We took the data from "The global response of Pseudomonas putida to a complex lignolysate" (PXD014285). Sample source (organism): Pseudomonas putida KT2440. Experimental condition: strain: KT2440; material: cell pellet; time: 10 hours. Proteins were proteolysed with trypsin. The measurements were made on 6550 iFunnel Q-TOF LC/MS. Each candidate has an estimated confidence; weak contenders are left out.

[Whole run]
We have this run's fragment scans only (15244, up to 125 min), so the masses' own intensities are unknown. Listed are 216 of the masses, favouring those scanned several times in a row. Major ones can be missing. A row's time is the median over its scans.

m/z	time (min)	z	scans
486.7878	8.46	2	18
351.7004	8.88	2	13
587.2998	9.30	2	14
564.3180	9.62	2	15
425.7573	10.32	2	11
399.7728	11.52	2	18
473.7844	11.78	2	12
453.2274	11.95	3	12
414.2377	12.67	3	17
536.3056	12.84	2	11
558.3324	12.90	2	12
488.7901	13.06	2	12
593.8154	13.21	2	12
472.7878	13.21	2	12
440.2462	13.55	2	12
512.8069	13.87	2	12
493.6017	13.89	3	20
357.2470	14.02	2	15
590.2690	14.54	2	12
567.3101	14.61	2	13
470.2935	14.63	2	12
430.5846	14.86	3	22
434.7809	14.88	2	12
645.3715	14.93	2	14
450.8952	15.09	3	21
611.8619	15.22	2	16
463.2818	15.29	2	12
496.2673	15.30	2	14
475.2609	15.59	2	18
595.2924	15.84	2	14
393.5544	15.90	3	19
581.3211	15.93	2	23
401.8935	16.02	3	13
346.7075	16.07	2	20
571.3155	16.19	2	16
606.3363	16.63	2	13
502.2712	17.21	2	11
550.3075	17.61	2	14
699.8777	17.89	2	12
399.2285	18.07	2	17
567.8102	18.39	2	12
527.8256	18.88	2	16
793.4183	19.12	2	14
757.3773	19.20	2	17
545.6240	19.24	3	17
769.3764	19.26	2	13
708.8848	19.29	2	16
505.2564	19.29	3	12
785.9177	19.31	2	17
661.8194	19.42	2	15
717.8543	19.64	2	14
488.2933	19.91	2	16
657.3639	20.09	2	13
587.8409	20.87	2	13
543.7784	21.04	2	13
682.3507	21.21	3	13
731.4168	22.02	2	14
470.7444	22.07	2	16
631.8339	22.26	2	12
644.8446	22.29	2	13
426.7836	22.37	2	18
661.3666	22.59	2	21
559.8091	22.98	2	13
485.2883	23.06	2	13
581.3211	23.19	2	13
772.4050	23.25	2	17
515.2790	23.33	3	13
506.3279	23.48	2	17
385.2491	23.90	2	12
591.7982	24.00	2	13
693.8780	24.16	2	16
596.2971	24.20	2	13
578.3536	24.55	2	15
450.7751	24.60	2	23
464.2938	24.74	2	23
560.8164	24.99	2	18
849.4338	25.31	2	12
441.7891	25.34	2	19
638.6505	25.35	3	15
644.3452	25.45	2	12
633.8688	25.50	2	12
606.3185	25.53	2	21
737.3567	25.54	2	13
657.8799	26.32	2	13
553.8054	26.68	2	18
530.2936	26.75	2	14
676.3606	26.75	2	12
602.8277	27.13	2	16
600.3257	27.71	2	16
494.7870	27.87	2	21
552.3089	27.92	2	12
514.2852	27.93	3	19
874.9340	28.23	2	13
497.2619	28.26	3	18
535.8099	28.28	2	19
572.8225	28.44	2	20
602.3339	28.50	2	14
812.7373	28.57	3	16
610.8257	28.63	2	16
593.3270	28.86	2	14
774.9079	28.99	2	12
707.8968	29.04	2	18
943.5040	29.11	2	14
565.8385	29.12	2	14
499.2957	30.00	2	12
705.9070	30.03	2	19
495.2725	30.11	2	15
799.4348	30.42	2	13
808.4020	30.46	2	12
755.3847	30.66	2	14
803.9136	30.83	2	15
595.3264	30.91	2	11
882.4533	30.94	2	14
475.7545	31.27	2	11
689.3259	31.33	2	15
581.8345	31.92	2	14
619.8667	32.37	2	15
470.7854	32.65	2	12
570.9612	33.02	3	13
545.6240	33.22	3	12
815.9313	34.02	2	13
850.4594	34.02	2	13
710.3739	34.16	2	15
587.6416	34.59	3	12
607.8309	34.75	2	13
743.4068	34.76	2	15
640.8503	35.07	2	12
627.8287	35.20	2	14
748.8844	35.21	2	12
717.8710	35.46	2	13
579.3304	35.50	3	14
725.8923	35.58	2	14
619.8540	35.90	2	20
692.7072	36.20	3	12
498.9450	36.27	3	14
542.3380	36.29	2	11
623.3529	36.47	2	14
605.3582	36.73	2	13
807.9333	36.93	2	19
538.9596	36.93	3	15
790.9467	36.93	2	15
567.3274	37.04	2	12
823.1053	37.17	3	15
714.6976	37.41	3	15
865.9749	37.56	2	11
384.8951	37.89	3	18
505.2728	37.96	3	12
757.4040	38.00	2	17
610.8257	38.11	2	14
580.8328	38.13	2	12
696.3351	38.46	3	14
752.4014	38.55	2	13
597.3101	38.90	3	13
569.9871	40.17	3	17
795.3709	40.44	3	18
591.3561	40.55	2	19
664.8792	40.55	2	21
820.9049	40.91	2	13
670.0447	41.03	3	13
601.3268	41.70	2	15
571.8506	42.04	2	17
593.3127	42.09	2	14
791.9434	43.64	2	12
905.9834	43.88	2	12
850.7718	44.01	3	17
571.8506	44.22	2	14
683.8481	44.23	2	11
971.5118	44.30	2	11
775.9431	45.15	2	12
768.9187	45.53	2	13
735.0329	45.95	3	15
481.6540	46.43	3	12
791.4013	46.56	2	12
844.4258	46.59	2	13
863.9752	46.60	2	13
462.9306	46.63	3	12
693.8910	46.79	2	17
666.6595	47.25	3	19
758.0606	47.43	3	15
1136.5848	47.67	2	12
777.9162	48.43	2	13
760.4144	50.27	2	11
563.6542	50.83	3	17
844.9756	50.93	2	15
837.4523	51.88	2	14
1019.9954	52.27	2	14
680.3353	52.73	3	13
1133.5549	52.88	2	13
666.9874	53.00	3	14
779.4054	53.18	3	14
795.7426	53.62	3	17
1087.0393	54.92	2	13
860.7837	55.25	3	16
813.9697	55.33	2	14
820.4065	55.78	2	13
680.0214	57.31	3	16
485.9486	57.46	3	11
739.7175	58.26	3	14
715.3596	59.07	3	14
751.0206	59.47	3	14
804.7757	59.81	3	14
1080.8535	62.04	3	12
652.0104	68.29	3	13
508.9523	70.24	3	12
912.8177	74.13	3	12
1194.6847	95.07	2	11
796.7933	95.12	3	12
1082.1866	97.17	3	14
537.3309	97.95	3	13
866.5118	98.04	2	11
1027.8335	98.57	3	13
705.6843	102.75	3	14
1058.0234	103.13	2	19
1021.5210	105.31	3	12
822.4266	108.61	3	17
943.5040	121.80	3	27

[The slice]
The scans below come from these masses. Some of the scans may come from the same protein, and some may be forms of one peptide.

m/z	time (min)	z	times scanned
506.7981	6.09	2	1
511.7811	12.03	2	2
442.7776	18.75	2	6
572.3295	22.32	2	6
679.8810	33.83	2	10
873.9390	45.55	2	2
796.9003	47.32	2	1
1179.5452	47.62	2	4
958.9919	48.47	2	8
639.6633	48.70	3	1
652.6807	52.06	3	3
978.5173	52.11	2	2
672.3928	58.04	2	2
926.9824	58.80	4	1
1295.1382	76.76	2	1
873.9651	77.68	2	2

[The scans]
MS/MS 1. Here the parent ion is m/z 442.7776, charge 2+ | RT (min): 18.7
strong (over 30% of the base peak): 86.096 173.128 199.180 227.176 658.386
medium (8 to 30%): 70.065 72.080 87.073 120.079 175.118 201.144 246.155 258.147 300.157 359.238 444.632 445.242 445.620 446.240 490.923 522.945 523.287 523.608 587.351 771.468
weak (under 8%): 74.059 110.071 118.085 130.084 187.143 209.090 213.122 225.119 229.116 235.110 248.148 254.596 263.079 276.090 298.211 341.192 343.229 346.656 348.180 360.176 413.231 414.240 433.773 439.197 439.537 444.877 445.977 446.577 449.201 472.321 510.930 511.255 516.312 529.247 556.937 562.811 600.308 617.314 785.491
Sequence: LLADLIAR (very high, 99%)
Source protein: D-amino acid dehydrogenase 2 (dadA2, Q88CB1) (or a close relative)
Explained peaks: immonium L/I at 86.096 | y1 at 175.118 | a2 at 199.180 | b2 at 227.176 | internal DL at 229.116 | y2 at 246.155 | b3 at 298.211 | y3 at 359.238 | precursor-H2O^2 at 433.773 | y4 at 472.321 | y5 at 587.351 | y6 at 658.386 | y7 at 771.468

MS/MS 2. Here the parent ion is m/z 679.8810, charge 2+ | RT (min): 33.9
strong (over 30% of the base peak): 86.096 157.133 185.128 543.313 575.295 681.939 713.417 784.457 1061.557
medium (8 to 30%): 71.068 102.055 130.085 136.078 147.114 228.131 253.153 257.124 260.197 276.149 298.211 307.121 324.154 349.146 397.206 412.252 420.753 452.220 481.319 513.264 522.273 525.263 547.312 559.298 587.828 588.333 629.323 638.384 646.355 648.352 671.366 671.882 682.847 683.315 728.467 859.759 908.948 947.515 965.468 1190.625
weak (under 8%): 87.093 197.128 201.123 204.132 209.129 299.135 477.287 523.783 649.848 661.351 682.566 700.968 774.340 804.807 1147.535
Sequence: ALLNYAGLPADLK (very high, 99%)
Source protein: Phosphoenolpyruvate synthase (ppsA, Q88L53)
Explained peaks: immonium L/I at 86.096 | y1-NH3 at 130.085 | immonium Y at 136.078 | y1 at 147.114 | a2 at 157.133 | b2 at 185.128 | y2 at 260.197 | b3 at 298.211 | internal LPAD at 397.206 | b4 at 412.252 | y10-H2O^2 at 522.273 | y5 at 543.313 | y11^2 at 587.828 | b6-NH3 at 629.323 | y6-H2O at 638.384 | b6 at 646.355 | precursor-NH3^2 at 671.366 | y7 at 713.417 | y8 at 784.457 | y9 at 947.515 | y10 at 1061.557

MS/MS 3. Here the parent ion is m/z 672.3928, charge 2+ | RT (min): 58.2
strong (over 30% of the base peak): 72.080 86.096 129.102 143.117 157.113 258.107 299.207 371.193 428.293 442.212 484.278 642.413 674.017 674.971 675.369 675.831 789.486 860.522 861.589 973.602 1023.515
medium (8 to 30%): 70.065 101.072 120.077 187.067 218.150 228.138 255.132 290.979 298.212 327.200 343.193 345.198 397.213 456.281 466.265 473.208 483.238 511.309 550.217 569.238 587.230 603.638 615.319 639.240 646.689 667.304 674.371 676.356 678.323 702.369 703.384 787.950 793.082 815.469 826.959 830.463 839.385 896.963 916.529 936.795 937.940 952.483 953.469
Sequence: ADALLAFLTPIAK (very high, 99%)
Source protein: 3-methylmercaptopropionyl-CoA dehydrogenase (PP_0368, Q88QW6)
Explained peaks: immonium P at 70.065 | immonium L/I at 86.096 | y1-H2O at 129.102 | y2 at 218.150 | b3 at 258.107 | internal ALL at 298.212 | b4 at 371.193 | y4 at 428.293 | a5 at 456.281 | b5-H2O at 466.265 | b5 at 484.278 | y6 at 642.413 | b7 at 702.369 | y7 at 789.486 | b8 at 815.469 | y8 at 860.522 | b9 at 916.529 | y9 at 973.602

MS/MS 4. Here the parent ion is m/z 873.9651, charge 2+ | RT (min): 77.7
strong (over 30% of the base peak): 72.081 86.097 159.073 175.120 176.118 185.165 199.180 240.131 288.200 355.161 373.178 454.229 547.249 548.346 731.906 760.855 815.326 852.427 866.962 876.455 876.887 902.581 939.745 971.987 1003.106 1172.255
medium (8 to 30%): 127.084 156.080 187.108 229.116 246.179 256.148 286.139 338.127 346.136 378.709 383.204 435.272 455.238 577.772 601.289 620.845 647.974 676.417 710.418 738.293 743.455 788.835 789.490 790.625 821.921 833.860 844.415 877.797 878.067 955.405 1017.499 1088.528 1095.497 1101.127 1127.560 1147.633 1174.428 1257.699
Sequence: ADVSVEDEIIQLFLR (very high, 99%)
Source protein: 2,3-dihydroxy-2,3-dihydro-p-cumate dehydrogenase (PP_3547, Q88H18)
Explained peaks: immonium V at 72.081 | immonium L/I at 86.097 | a2 at 159.073 | y1 at 175.120 | b3 at 286.139 | y2 at 288.200 | b4-H2O at 355.161 | b4 at 373.178 | y3 at 435.272 | b5-H2O at 454.229 | y4 at 548.346 | b6 at 601.289 | y5 at 676.417 | y6 at 789.490 | y7 at 902.581 | y10-H2O at 1257.699

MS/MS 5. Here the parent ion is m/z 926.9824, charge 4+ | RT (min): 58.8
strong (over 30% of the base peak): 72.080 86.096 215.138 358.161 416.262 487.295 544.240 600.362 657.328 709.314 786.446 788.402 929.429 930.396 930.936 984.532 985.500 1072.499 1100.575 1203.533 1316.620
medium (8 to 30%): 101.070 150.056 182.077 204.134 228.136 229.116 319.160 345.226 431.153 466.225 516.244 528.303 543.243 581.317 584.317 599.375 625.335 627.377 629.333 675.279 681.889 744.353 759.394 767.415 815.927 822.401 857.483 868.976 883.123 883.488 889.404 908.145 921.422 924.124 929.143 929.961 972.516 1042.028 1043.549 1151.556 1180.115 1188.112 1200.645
Sequence: TLIEAVQQTPGAGLTAAIDRPDSSLVGADAGELAALGR (high, 90%)
Source protein: 4-hydroxy-tetrahydrodipicolinate reductase (dapB, Q88DU4)
Explained peaks: immonium V at 72.080 | immonium L/I at 86.096 | immonium Q at 101.070 | b2 at 215.138 | internal VGA at 228.136 | y3 at 345.226 | y4 at 416.262 | y5 at 487.295 | b5 at 528.303 | a6 at 599.375 | b6 at 627.377 | y20^3 at 657.328 | y8 at 786.446 | y9 at 857.483 | b8 at 883.488 | y10 at 972.516 | b9 at 984.532 | y20^2 at 985.500 | y21^2 at 1042.028 | y11 at 1043.549 | y12 at 1100.575 | b24-H2O^2 at 1188.112

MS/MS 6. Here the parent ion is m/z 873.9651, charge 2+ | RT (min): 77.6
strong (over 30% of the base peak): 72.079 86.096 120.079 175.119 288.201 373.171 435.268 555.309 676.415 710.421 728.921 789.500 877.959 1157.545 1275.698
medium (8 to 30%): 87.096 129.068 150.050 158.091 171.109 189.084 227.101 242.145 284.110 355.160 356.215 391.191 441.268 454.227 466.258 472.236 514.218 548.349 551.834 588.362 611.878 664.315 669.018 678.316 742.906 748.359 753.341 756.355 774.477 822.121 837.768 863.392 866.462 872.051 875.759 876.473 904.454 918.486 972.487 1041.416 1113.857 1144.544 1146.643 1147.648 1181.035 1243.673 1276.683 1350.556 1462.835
The same precursor as scan 4 and at about the same time. The peaks in common include scan 4's b4, y1, y2, y3, y4, y5 and y6.
Sequence: ADVSVEDEIIQLFLR (very high, 98%)
Source protein: 2,3-dihydroxy-2,3-dihydro-p-cumate dehydrogenase (PP_3547, Q88H18)
Explained peaks: immonium V at 72.079 | immonium L/I at 86.096 | immonium F at 120.079 | y1-NH3 at 158.091 | y1 at 175.119 | y2 at 288.201 | b4-H2O at 355.160 | internal EII at 356.215 | b4 at 373.171 | y3 at 435.268 | b5-H2O at 454.227 | b5 at 472.236 | y4 at 548.349 | y5 at 676.415 | y6 at 789.500 | y9 at 1146.643 | y9 iso1 at 1147.648 | y10 at 1275.698

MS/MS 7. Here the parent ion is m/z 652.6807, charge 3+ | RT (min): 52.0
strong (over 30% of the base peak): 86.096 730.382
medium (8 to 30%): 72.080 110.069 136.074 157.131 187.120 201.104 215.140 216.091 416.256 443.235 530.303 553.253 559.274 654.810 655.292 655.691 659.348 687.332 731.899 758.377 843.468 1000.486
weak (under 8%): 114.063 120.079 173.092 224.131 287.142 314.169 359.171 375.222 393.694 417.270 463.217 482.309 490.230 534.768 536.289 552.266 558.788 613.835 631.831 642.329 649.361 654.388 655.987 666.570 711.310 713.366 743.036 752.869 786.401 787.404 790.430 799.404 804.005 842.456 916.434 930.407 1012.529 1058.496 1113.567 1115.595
Sequence: TLGEASQVVDLLAENGLAR (very high, 99%)
Source protein: Phosphoenolpyruvate synthase (ppsA, Q88L53)
Explained peaks: immonium V at 72.080 | immonium L/I at 86.096 | b2 at 215.140 | internal VVD at 314.169 | y4 at 416.256 | y5 at 530.303 | y10^2 at 536.289 | b6 at 559.274 | y6-NH3 at 642.329 | y6 at 659.348 | b7 at 687.332 | y7-NH3 at 713.366 | y7 at 730.382 | b8 at 786.401 | y8 at 843.468 | b10 at 1000.486 | b11 at 1113.567

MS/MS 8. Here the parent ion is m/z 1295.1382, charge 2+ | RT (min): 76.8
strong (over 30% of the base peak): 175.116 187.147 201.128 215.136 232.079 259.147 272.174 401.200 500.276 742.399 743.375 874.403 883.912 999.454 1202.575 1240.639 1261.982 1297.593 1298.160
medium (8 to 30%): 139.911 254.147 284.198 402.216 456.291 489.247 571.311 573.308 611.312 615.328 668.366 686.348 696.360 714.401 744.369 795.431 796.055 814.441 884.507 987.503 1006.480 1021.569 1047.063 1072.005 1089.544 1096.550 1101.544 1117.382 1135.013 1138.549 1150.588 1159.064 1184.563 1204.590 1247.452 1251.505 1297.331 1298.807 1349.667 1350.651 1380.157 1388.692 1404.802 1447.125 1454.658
Sequence: VTIEDAIAADQIFNTLMGDAVEPR (low, 50%); else VTIEDAIAADQLFNTLMGDAVEPR (low, 50%)
The sequence fits with Ile and with Leu.
Source protein: DNA gyrase subunit B (gyrB, P13364)
Explained peaks for the leading candidate: y1 at 175.116 | y2 at 272.174 | y4 at 500.276 | y5 at 571.311 | b6-H2O at 611.312 | y6 at 686.348 | a7 at 714.401 | b7 at 742.399 | y7 at 743.375 | b8-H2O at 795.431 | y8 at 874.403 | y9 at 987.503 | y21^2 at 1138.549 | y11-H2O at 1184.563 | y11 at 1202.575 | b12 at 1240.639 | y12 at 1349.667

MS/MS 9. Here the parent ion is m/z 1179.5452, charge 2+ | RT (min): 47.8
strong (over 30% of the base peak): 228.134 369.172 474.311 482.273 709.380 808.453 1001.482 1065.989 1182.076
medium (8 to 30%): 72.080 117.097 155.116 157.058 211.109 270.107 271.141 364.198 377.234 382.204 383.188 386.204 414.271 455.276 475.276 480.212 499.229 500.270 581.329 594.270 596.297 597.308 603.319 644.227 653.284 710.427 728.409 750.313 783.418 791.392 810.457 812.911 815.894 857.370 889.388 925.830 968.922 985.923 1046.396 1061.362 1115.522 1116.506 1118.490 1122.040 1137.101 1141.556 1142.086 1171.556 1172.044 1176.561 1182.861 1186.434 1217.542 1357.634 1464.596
Sequence: VQPGDVLVSDMTDPDWEPVMK (high, 90%)
Source protein: Phosphoenolpyruvate synthase (ppsA, Q88L53)
Explained peaks: immonium V at 72.080 | b2-NH3 at 211.109 | b2 at 228.134 | internal PGD at 270.107 | b4-H2O at 364.198 | b4 at 382.204 | b5-NH3 at 480.212 | internal PGDVLV at 581.329 | b6 at 596.297 | y5 at 603.319 | b7 at 709.380 | b8 at 808.453 | y8 at 1001.482 | y19^2 at 1065.989 | y9 at 1116.506 | b11 at 1141.556 | y10 at 1217.542 | b13 at 1357.634

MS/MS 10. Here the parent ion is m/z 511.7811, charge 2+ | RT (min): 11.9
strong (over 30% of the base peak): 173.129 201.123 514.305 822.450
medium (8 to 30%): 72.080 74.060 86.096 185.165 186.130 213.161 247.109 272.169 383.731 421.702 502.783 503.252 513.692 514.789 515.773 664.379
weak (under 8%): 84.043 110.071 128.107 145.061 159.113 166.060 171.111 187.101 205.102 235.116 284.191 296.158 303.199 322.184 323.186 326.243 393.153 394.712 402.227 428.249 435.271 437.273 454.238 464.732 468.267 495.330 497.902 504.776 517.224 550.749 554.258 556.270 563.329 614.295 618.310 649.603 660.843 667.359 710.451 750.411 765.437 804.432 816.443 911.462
Sequence: SLGTTQLFR (very high, 99%)
Source protein: D-amino acid dehydrogenase 2 (dadA2, Q88CB1) (or a close relative)
Explained peaks: immonium T at 74.060 | immonium L/I at 86.096 | internal LG at 171.111 | a2 at 173.129 | b2 at 201.123 | y2 at 322.184 | y3 at 435.271 | y8^2 at 468.267 | precursor-H2O^2 at 502.783 | y4 at 563.329 | y5 at 664.379 | y6 at 765.437 | y7-H2O at 804.432 | y7 at 822.450

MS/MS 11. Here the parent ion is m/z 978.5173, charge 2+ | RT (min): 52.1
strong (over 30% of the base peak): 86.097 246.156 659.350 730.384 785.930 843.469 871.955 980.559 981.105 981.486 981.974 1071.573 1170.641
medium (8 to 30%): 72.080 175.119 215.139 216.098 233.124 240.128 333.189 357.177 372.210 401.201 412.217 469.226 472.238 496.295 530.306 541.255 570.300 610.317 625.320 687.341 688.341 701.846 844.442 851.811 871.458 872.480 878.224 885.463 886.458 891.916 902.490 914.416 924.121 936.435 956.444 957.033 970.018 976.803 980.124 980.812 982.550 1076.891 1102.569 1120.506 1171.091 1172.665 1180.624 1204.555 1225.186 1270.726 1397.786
Same neutral mass as scan 7, in a different charge state and at about the same time. Shared peaks include that scan's b2, b7, y5, y6, y7 and y8.
Sequence: TLGEASQVVDLLAENGLAR (very high, 99%)
Source protein: Phosphoenolpyruvate synthase (ppsA, Q88L53)
Explained peaks: immonium V at 72.080 | immonium L/I at 86.097 | y1 at 175.119 | b2 at 215.139 | y2 at 246.156 | b4 at 401.201 | b5 at 472.238 | y5 at 530.306 | b6-H2O at 541.255 | y6 at 659.350 | b7 at 687.341 | y7 at 730.384 | y8 at 843.469 | y17^2 at 871.458 | y17^2 iso1 at 871.955 | b9 at 885.463 | precursor-NH3^2 at 970.018 | y10 at 1071.573 | y11 at 1170.641 | y13 at 1397.786

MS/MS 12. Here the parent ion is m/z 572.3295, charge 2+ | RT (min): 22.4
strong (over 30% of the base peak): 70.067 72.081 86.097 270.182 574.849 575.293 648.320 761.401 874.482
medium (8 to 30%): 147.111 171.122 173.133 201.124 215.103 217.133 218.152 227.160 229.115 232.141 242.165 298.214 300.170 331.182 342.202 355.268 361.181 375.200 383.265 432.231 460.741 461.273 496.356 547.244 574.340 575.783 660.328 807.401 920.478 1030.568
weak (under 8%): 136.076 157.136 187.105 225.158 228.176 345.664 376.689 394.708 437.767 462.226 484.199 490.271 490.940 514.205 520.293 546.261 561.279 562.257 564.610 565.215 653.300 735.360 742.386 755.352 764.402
Sequence: IGVLLSDDLAK (very high, 99%)
Source protein: 4-hydroxy-tetrahydrodipicolinate reductase (dapB, Q88DU4)
Explained peaks: immonium V at 72.081 | immonium L/I at 86.097 | y1 at 147.111 | y2-NH3 at 201.124 | y2 at 218.152 | b3 at 270.182 | a4 at 355.268 | b4 at 383.265 | b5 at 496.356 | y5 at 561.279 | y6 at 648.320 | y7 at 761.401 | y8 at 874.482 | y10 at 1030.568

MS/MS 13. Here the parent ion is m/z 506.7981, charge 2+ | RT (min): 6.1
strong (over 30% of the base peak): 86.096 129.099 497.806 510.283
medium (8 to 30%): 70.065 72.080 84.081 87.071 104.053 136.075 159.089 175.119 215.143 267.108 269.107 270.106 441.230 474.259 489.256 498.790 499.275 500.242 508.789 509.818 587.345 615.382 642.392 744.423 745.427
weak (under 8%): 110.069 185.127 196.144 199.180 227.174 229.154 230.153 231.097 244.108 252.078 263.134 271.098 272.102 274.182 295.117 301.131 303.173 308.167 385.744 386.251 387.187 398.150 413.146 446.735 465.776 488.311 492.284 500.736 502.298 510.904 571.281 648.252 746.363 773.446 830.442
Sequence: no reliable match

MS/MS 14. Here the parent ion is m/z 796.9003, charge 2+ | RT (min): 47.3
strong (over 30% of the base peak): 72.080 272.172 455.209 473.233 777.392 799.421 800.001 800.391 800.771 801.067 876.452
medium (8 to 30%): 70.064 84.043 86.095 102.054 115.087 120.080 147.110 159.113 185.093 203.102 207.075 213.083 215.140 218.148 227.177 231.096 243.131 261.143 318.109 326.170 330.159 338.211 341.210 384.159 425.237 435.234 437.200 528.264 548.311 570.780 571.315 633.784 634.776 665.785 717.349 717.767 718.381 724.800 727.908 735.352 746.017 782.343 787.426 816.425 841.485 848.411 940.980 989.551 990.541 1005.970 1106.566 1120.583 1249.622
Sequence: ETLEMIVNDLYPR (very high, 99%)
Source protein: D-amino acid dehydrogenase 2 (dadA2, Q88CB1) (or a close relative)
Explained peaks: immonium P at 70.064 | immonium V at 72.080 | immonium E-H2O at 84.043 | immonium L/I at 86.095 | a1 at 102.054 | a2 at 203.102 | b2-H2O at 213.083 | internal TL at 215.140 | b2 at 231.096 | y2 at 272.172 | b3-H2O at 326.170 | y3 at 435.234 | b4-H2O at 455.209 | b4 at 473.233 | y4 at 548.311 | b6 at 717.349 | y6 at 777.392 | b7 at 816.425 | y7 at 876.452 | y8 at 989.551 | y9 at 1120.583 | y10 at 1249.622

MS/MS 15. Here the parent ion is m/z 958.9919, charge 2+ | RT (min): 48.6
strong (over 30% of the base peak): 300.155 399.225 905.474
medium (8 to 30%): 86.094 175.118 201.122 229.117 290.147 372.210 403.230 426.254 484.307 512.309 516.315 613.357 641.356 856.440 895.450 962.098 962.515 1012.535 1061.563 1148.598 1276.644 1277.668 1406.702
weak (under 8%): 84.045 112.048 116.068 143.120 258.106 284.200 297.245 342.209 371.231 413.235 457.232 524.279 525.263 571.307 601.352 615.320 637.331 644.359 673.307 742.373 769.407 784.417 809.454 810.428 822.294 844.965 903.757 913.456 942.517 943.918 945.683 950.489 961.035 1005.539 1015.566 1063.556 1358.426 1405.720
Sequence: DIAVLEQSGVPYELLDR (very high, 99%)
Source protein: D-amino acid dehydrogenase 2 (dadA2, Q88CB1) (or a close relative)
Explained peaks: immonium E-H2O at 84.045 | immonium L/I at 86.094 | y1 at 175.118 | a2 at 201.122 | b2 at 229.117 | y2 at 290.147 | b3 at 300.155 | a4 at 371.231 | b4 at 399.225 | y3 at 403.230 | b5 at 512.309 | y4 at 516.315 | a6 at 613.357 | b6 at 641.356 | b7 at 769.407 | b8 at 856.440 | b9-H2O at 895.450 | y7 at 905.474 | b9 at 913.456 | precursor-NH3^2 at 950.489 | b10 at 1012.535 | y9 at 1061.563 | y10 at 1148.598 | y11 at 1276.644 | y12 at 1405.720

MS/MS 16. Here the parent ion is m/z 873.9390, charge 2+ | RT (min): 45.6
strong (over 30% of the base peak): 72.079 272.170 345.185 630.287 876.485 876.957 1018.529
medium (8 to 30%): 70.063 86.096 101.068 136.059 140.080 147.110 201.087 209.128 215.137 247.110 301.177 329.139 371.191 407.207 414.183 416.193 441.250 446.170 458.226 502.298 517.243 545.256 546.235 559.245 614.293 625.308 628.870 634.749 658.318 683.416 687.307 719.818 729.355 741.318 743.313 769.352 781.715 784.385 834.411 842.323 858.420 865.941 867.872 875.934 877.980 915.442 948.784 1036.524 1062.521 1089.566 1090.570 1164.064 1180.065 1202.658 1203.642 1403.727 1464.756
Sequence: VGGMAEIAGFDLSLNPR (high, 90%)
Source protein: D-amino acid dehydrogenase 2 (dadA2, Q88CB1) (or a close relative)
Explained peaks: immonium P at 70.063 | immonium V at 72.079 | immonium L/I at 86.096 | y2 at 272.170 | internal EIAG at 371.191 | b5 at 416.193 | b7 at 658.318 | b8 at 729.355 | b10-H2O at 915.442 | y9 at 1018.529 | y10 at 1089.566 | y10 iso1 at 1090.570

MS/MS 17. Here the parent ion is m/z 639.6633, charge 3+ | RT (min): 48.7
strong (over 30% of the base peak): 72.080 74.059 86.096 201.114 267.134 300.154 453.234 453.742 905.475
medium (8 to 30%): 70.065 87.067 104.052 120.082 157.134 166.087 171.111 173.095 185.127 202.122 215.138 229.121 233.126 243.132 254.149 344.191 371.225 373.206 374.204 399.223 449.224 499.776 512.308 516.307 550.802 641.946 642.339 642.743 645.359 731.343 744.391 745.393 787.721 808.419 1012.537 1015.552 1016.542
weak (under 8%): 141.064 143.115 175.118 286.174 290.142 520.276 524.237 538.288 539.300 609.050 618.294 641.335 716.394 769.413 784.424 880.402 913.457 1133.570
The same neutral mass as scan 15, in a different charge state and at about the same time. Recurring here: scan 15's b5, b7, b9, b10, y1, y2, y4 and y7.
Sequence: DIAVLEQSGVPYELLDR (very high, 99%)
Source protein: D-amino acid dehydrogenase 2 (dadA2, Q88CB1) (or a close relative)
Explained peaks: immonium P at 70.065 | immonium V at 72.080 | immonium L/I at 86.096 | internal IA-CO at 157.134 | internal AV at 171.111 | y1 at 175.118 | internal IA at 185.127 | y3^2 at 202.122 | internal LE-CO at 215.138 | b2 at 229.121 | internal LE at 243.132 | internal GVP at 254.149 | y2 at 290.142 | b3 at 300.154 | b4 at 399.223 | y7^2 at 453.234 | b5 at 512.308 | y4 at 516.307 | y5 at 645.359 | b7 at 769.413 | y6 at 808.419 | y7 at 905.475 | b9 at 913.457 | b10 at 1012.537

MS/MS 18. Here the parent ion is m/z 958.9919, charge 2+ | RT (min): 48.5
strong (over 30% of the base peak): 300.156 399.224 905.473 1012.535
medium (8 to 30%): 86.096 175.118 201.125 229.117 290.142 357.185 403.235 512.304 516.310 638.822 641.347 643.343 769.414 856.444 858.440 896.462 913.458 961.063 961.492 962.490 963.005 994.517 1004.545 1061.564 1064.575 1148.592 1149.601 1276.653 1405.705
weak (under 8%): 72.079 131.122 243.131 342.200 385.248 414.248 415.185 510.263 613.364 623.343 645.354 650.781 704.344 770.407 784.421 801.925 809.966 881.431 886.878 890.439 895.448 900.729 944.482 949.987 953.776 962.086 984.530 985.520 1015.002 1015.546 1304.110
Same precursor as scan 15 and at about the same time. Recurring here: that scan's y2, y3, y4, y7, y9, y10, y11 and y12.
Sequence: DIAVLEQSGVPYELLDR (very high, 99%)
Source protein: D-amino acid dehydrogenase 2 (dadA2, Q88CB1) (or a close relative)
Explained peaks: immonium V at 72.079 | immonium L/I at 86.096 | y1 at 175.118 | a2 at 201.125 | b2 at 229.117 | internal LE at 243.131 | y2 at 290.142 | b3 at 300.156 | internal VLE at 342.200 | b4 at 399.224 | y3 at 403.235 | b5 at 512.304 | y4 at 516.310 | b6-H2O at 623.343 | y11^2 at 638.822 | b6 at 641.347 | y5 at 645.354 | b7 at 769.414 | b8 at 856.444 | b9-H2O at 895.448 | y7 at 905.473 | b9 at 913.458 | precursor-H2O^2 at 949.987 | a10 at 984.530 | b10-H2O at 994.517 | y8 at 1004.545 | b10 at 1012.535 | y9 at 1061.564 | y10 at 1148.592 | y10 iso1 at 1149.601 | y11 at 1276.653 | y12 at 1405.705

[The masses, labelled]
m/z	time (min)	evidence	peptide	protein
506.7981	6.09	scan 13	unknown	-
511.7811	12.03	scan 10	SLGTTQLFR	dadA2 (or a close relative)
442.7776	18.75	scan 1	LLADLIAR	dadA2 (or a close relative)
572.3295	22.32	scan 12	IGVLLSDDLAK	dapB
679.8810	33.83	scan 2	ALLNYAGLPADLK	ppsA
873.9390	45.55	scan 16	VGGMAEIAGFDLSLNPR	dadA2 (or a close relative)
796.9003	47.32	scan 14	ETLEMIVNDLYPR	dadA2 (or a close relative)
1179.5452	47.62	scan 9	VQPGDVLVSDMTDPDWEPVMK	ppsA
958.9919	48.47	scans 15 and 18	DIAVLEQSGVPYELLDR	dadA2 (or a close relative)
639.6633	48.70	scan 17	DIAVLEQSGVPYELLDR	dadA2 (or a close relative)
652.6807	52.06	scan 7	TLGEASQVVDLLAENGLAR	ppsA
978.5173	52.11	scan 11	TLGEASQVVDLLAENGLAR	ppsA
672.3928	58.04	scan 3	ADALLAFLTPIAK	3-methylmercaptopropionyl-CoA dehydrogenase (Q88QW6)
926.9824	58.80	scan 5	TLIEAVQQTPGAGLTAAIDRPDSSLVGADAGELAALGR	dapB
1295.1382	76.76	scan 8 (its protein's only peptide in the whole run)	VTIEDAIAADQIFNTLMGDAVEPR (I or L uncertain)	gyrB (rests on one peptide)
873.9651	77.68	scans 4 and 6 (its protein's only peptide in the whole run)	ADVSVEDEIIQLFLR	2,3-dihydroxy-2,3-dihydro-p-cumate dehydrogenase (Q88H18) (rests on one peptide)

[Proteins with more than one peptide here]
- Scans 1, 10, 14, 15, 16, 17 and 18: 5 peptides of D-amino acid dehydrogenase 2 (dadA2, Q88CB1). These scans cover residues 134-142, 153-169, 311-327, 330-342 and 394-401 of its 434 residues. Each could also come from a close relative.
- Scans 2, 7, 9 and 11: 3 peptides of Phosphoenolpyruvate synthase (ppsA, Q88L53). These scans cover residues 383-403, 523-535 and 647-665 of its 791 residues.
- Scans 5 and 12: 2 peptides of 4-hydroxy-tetrahydrodipicolinate reductase (dapB, Q88DU4). These scans cover residues 16-64 of its 267 residues.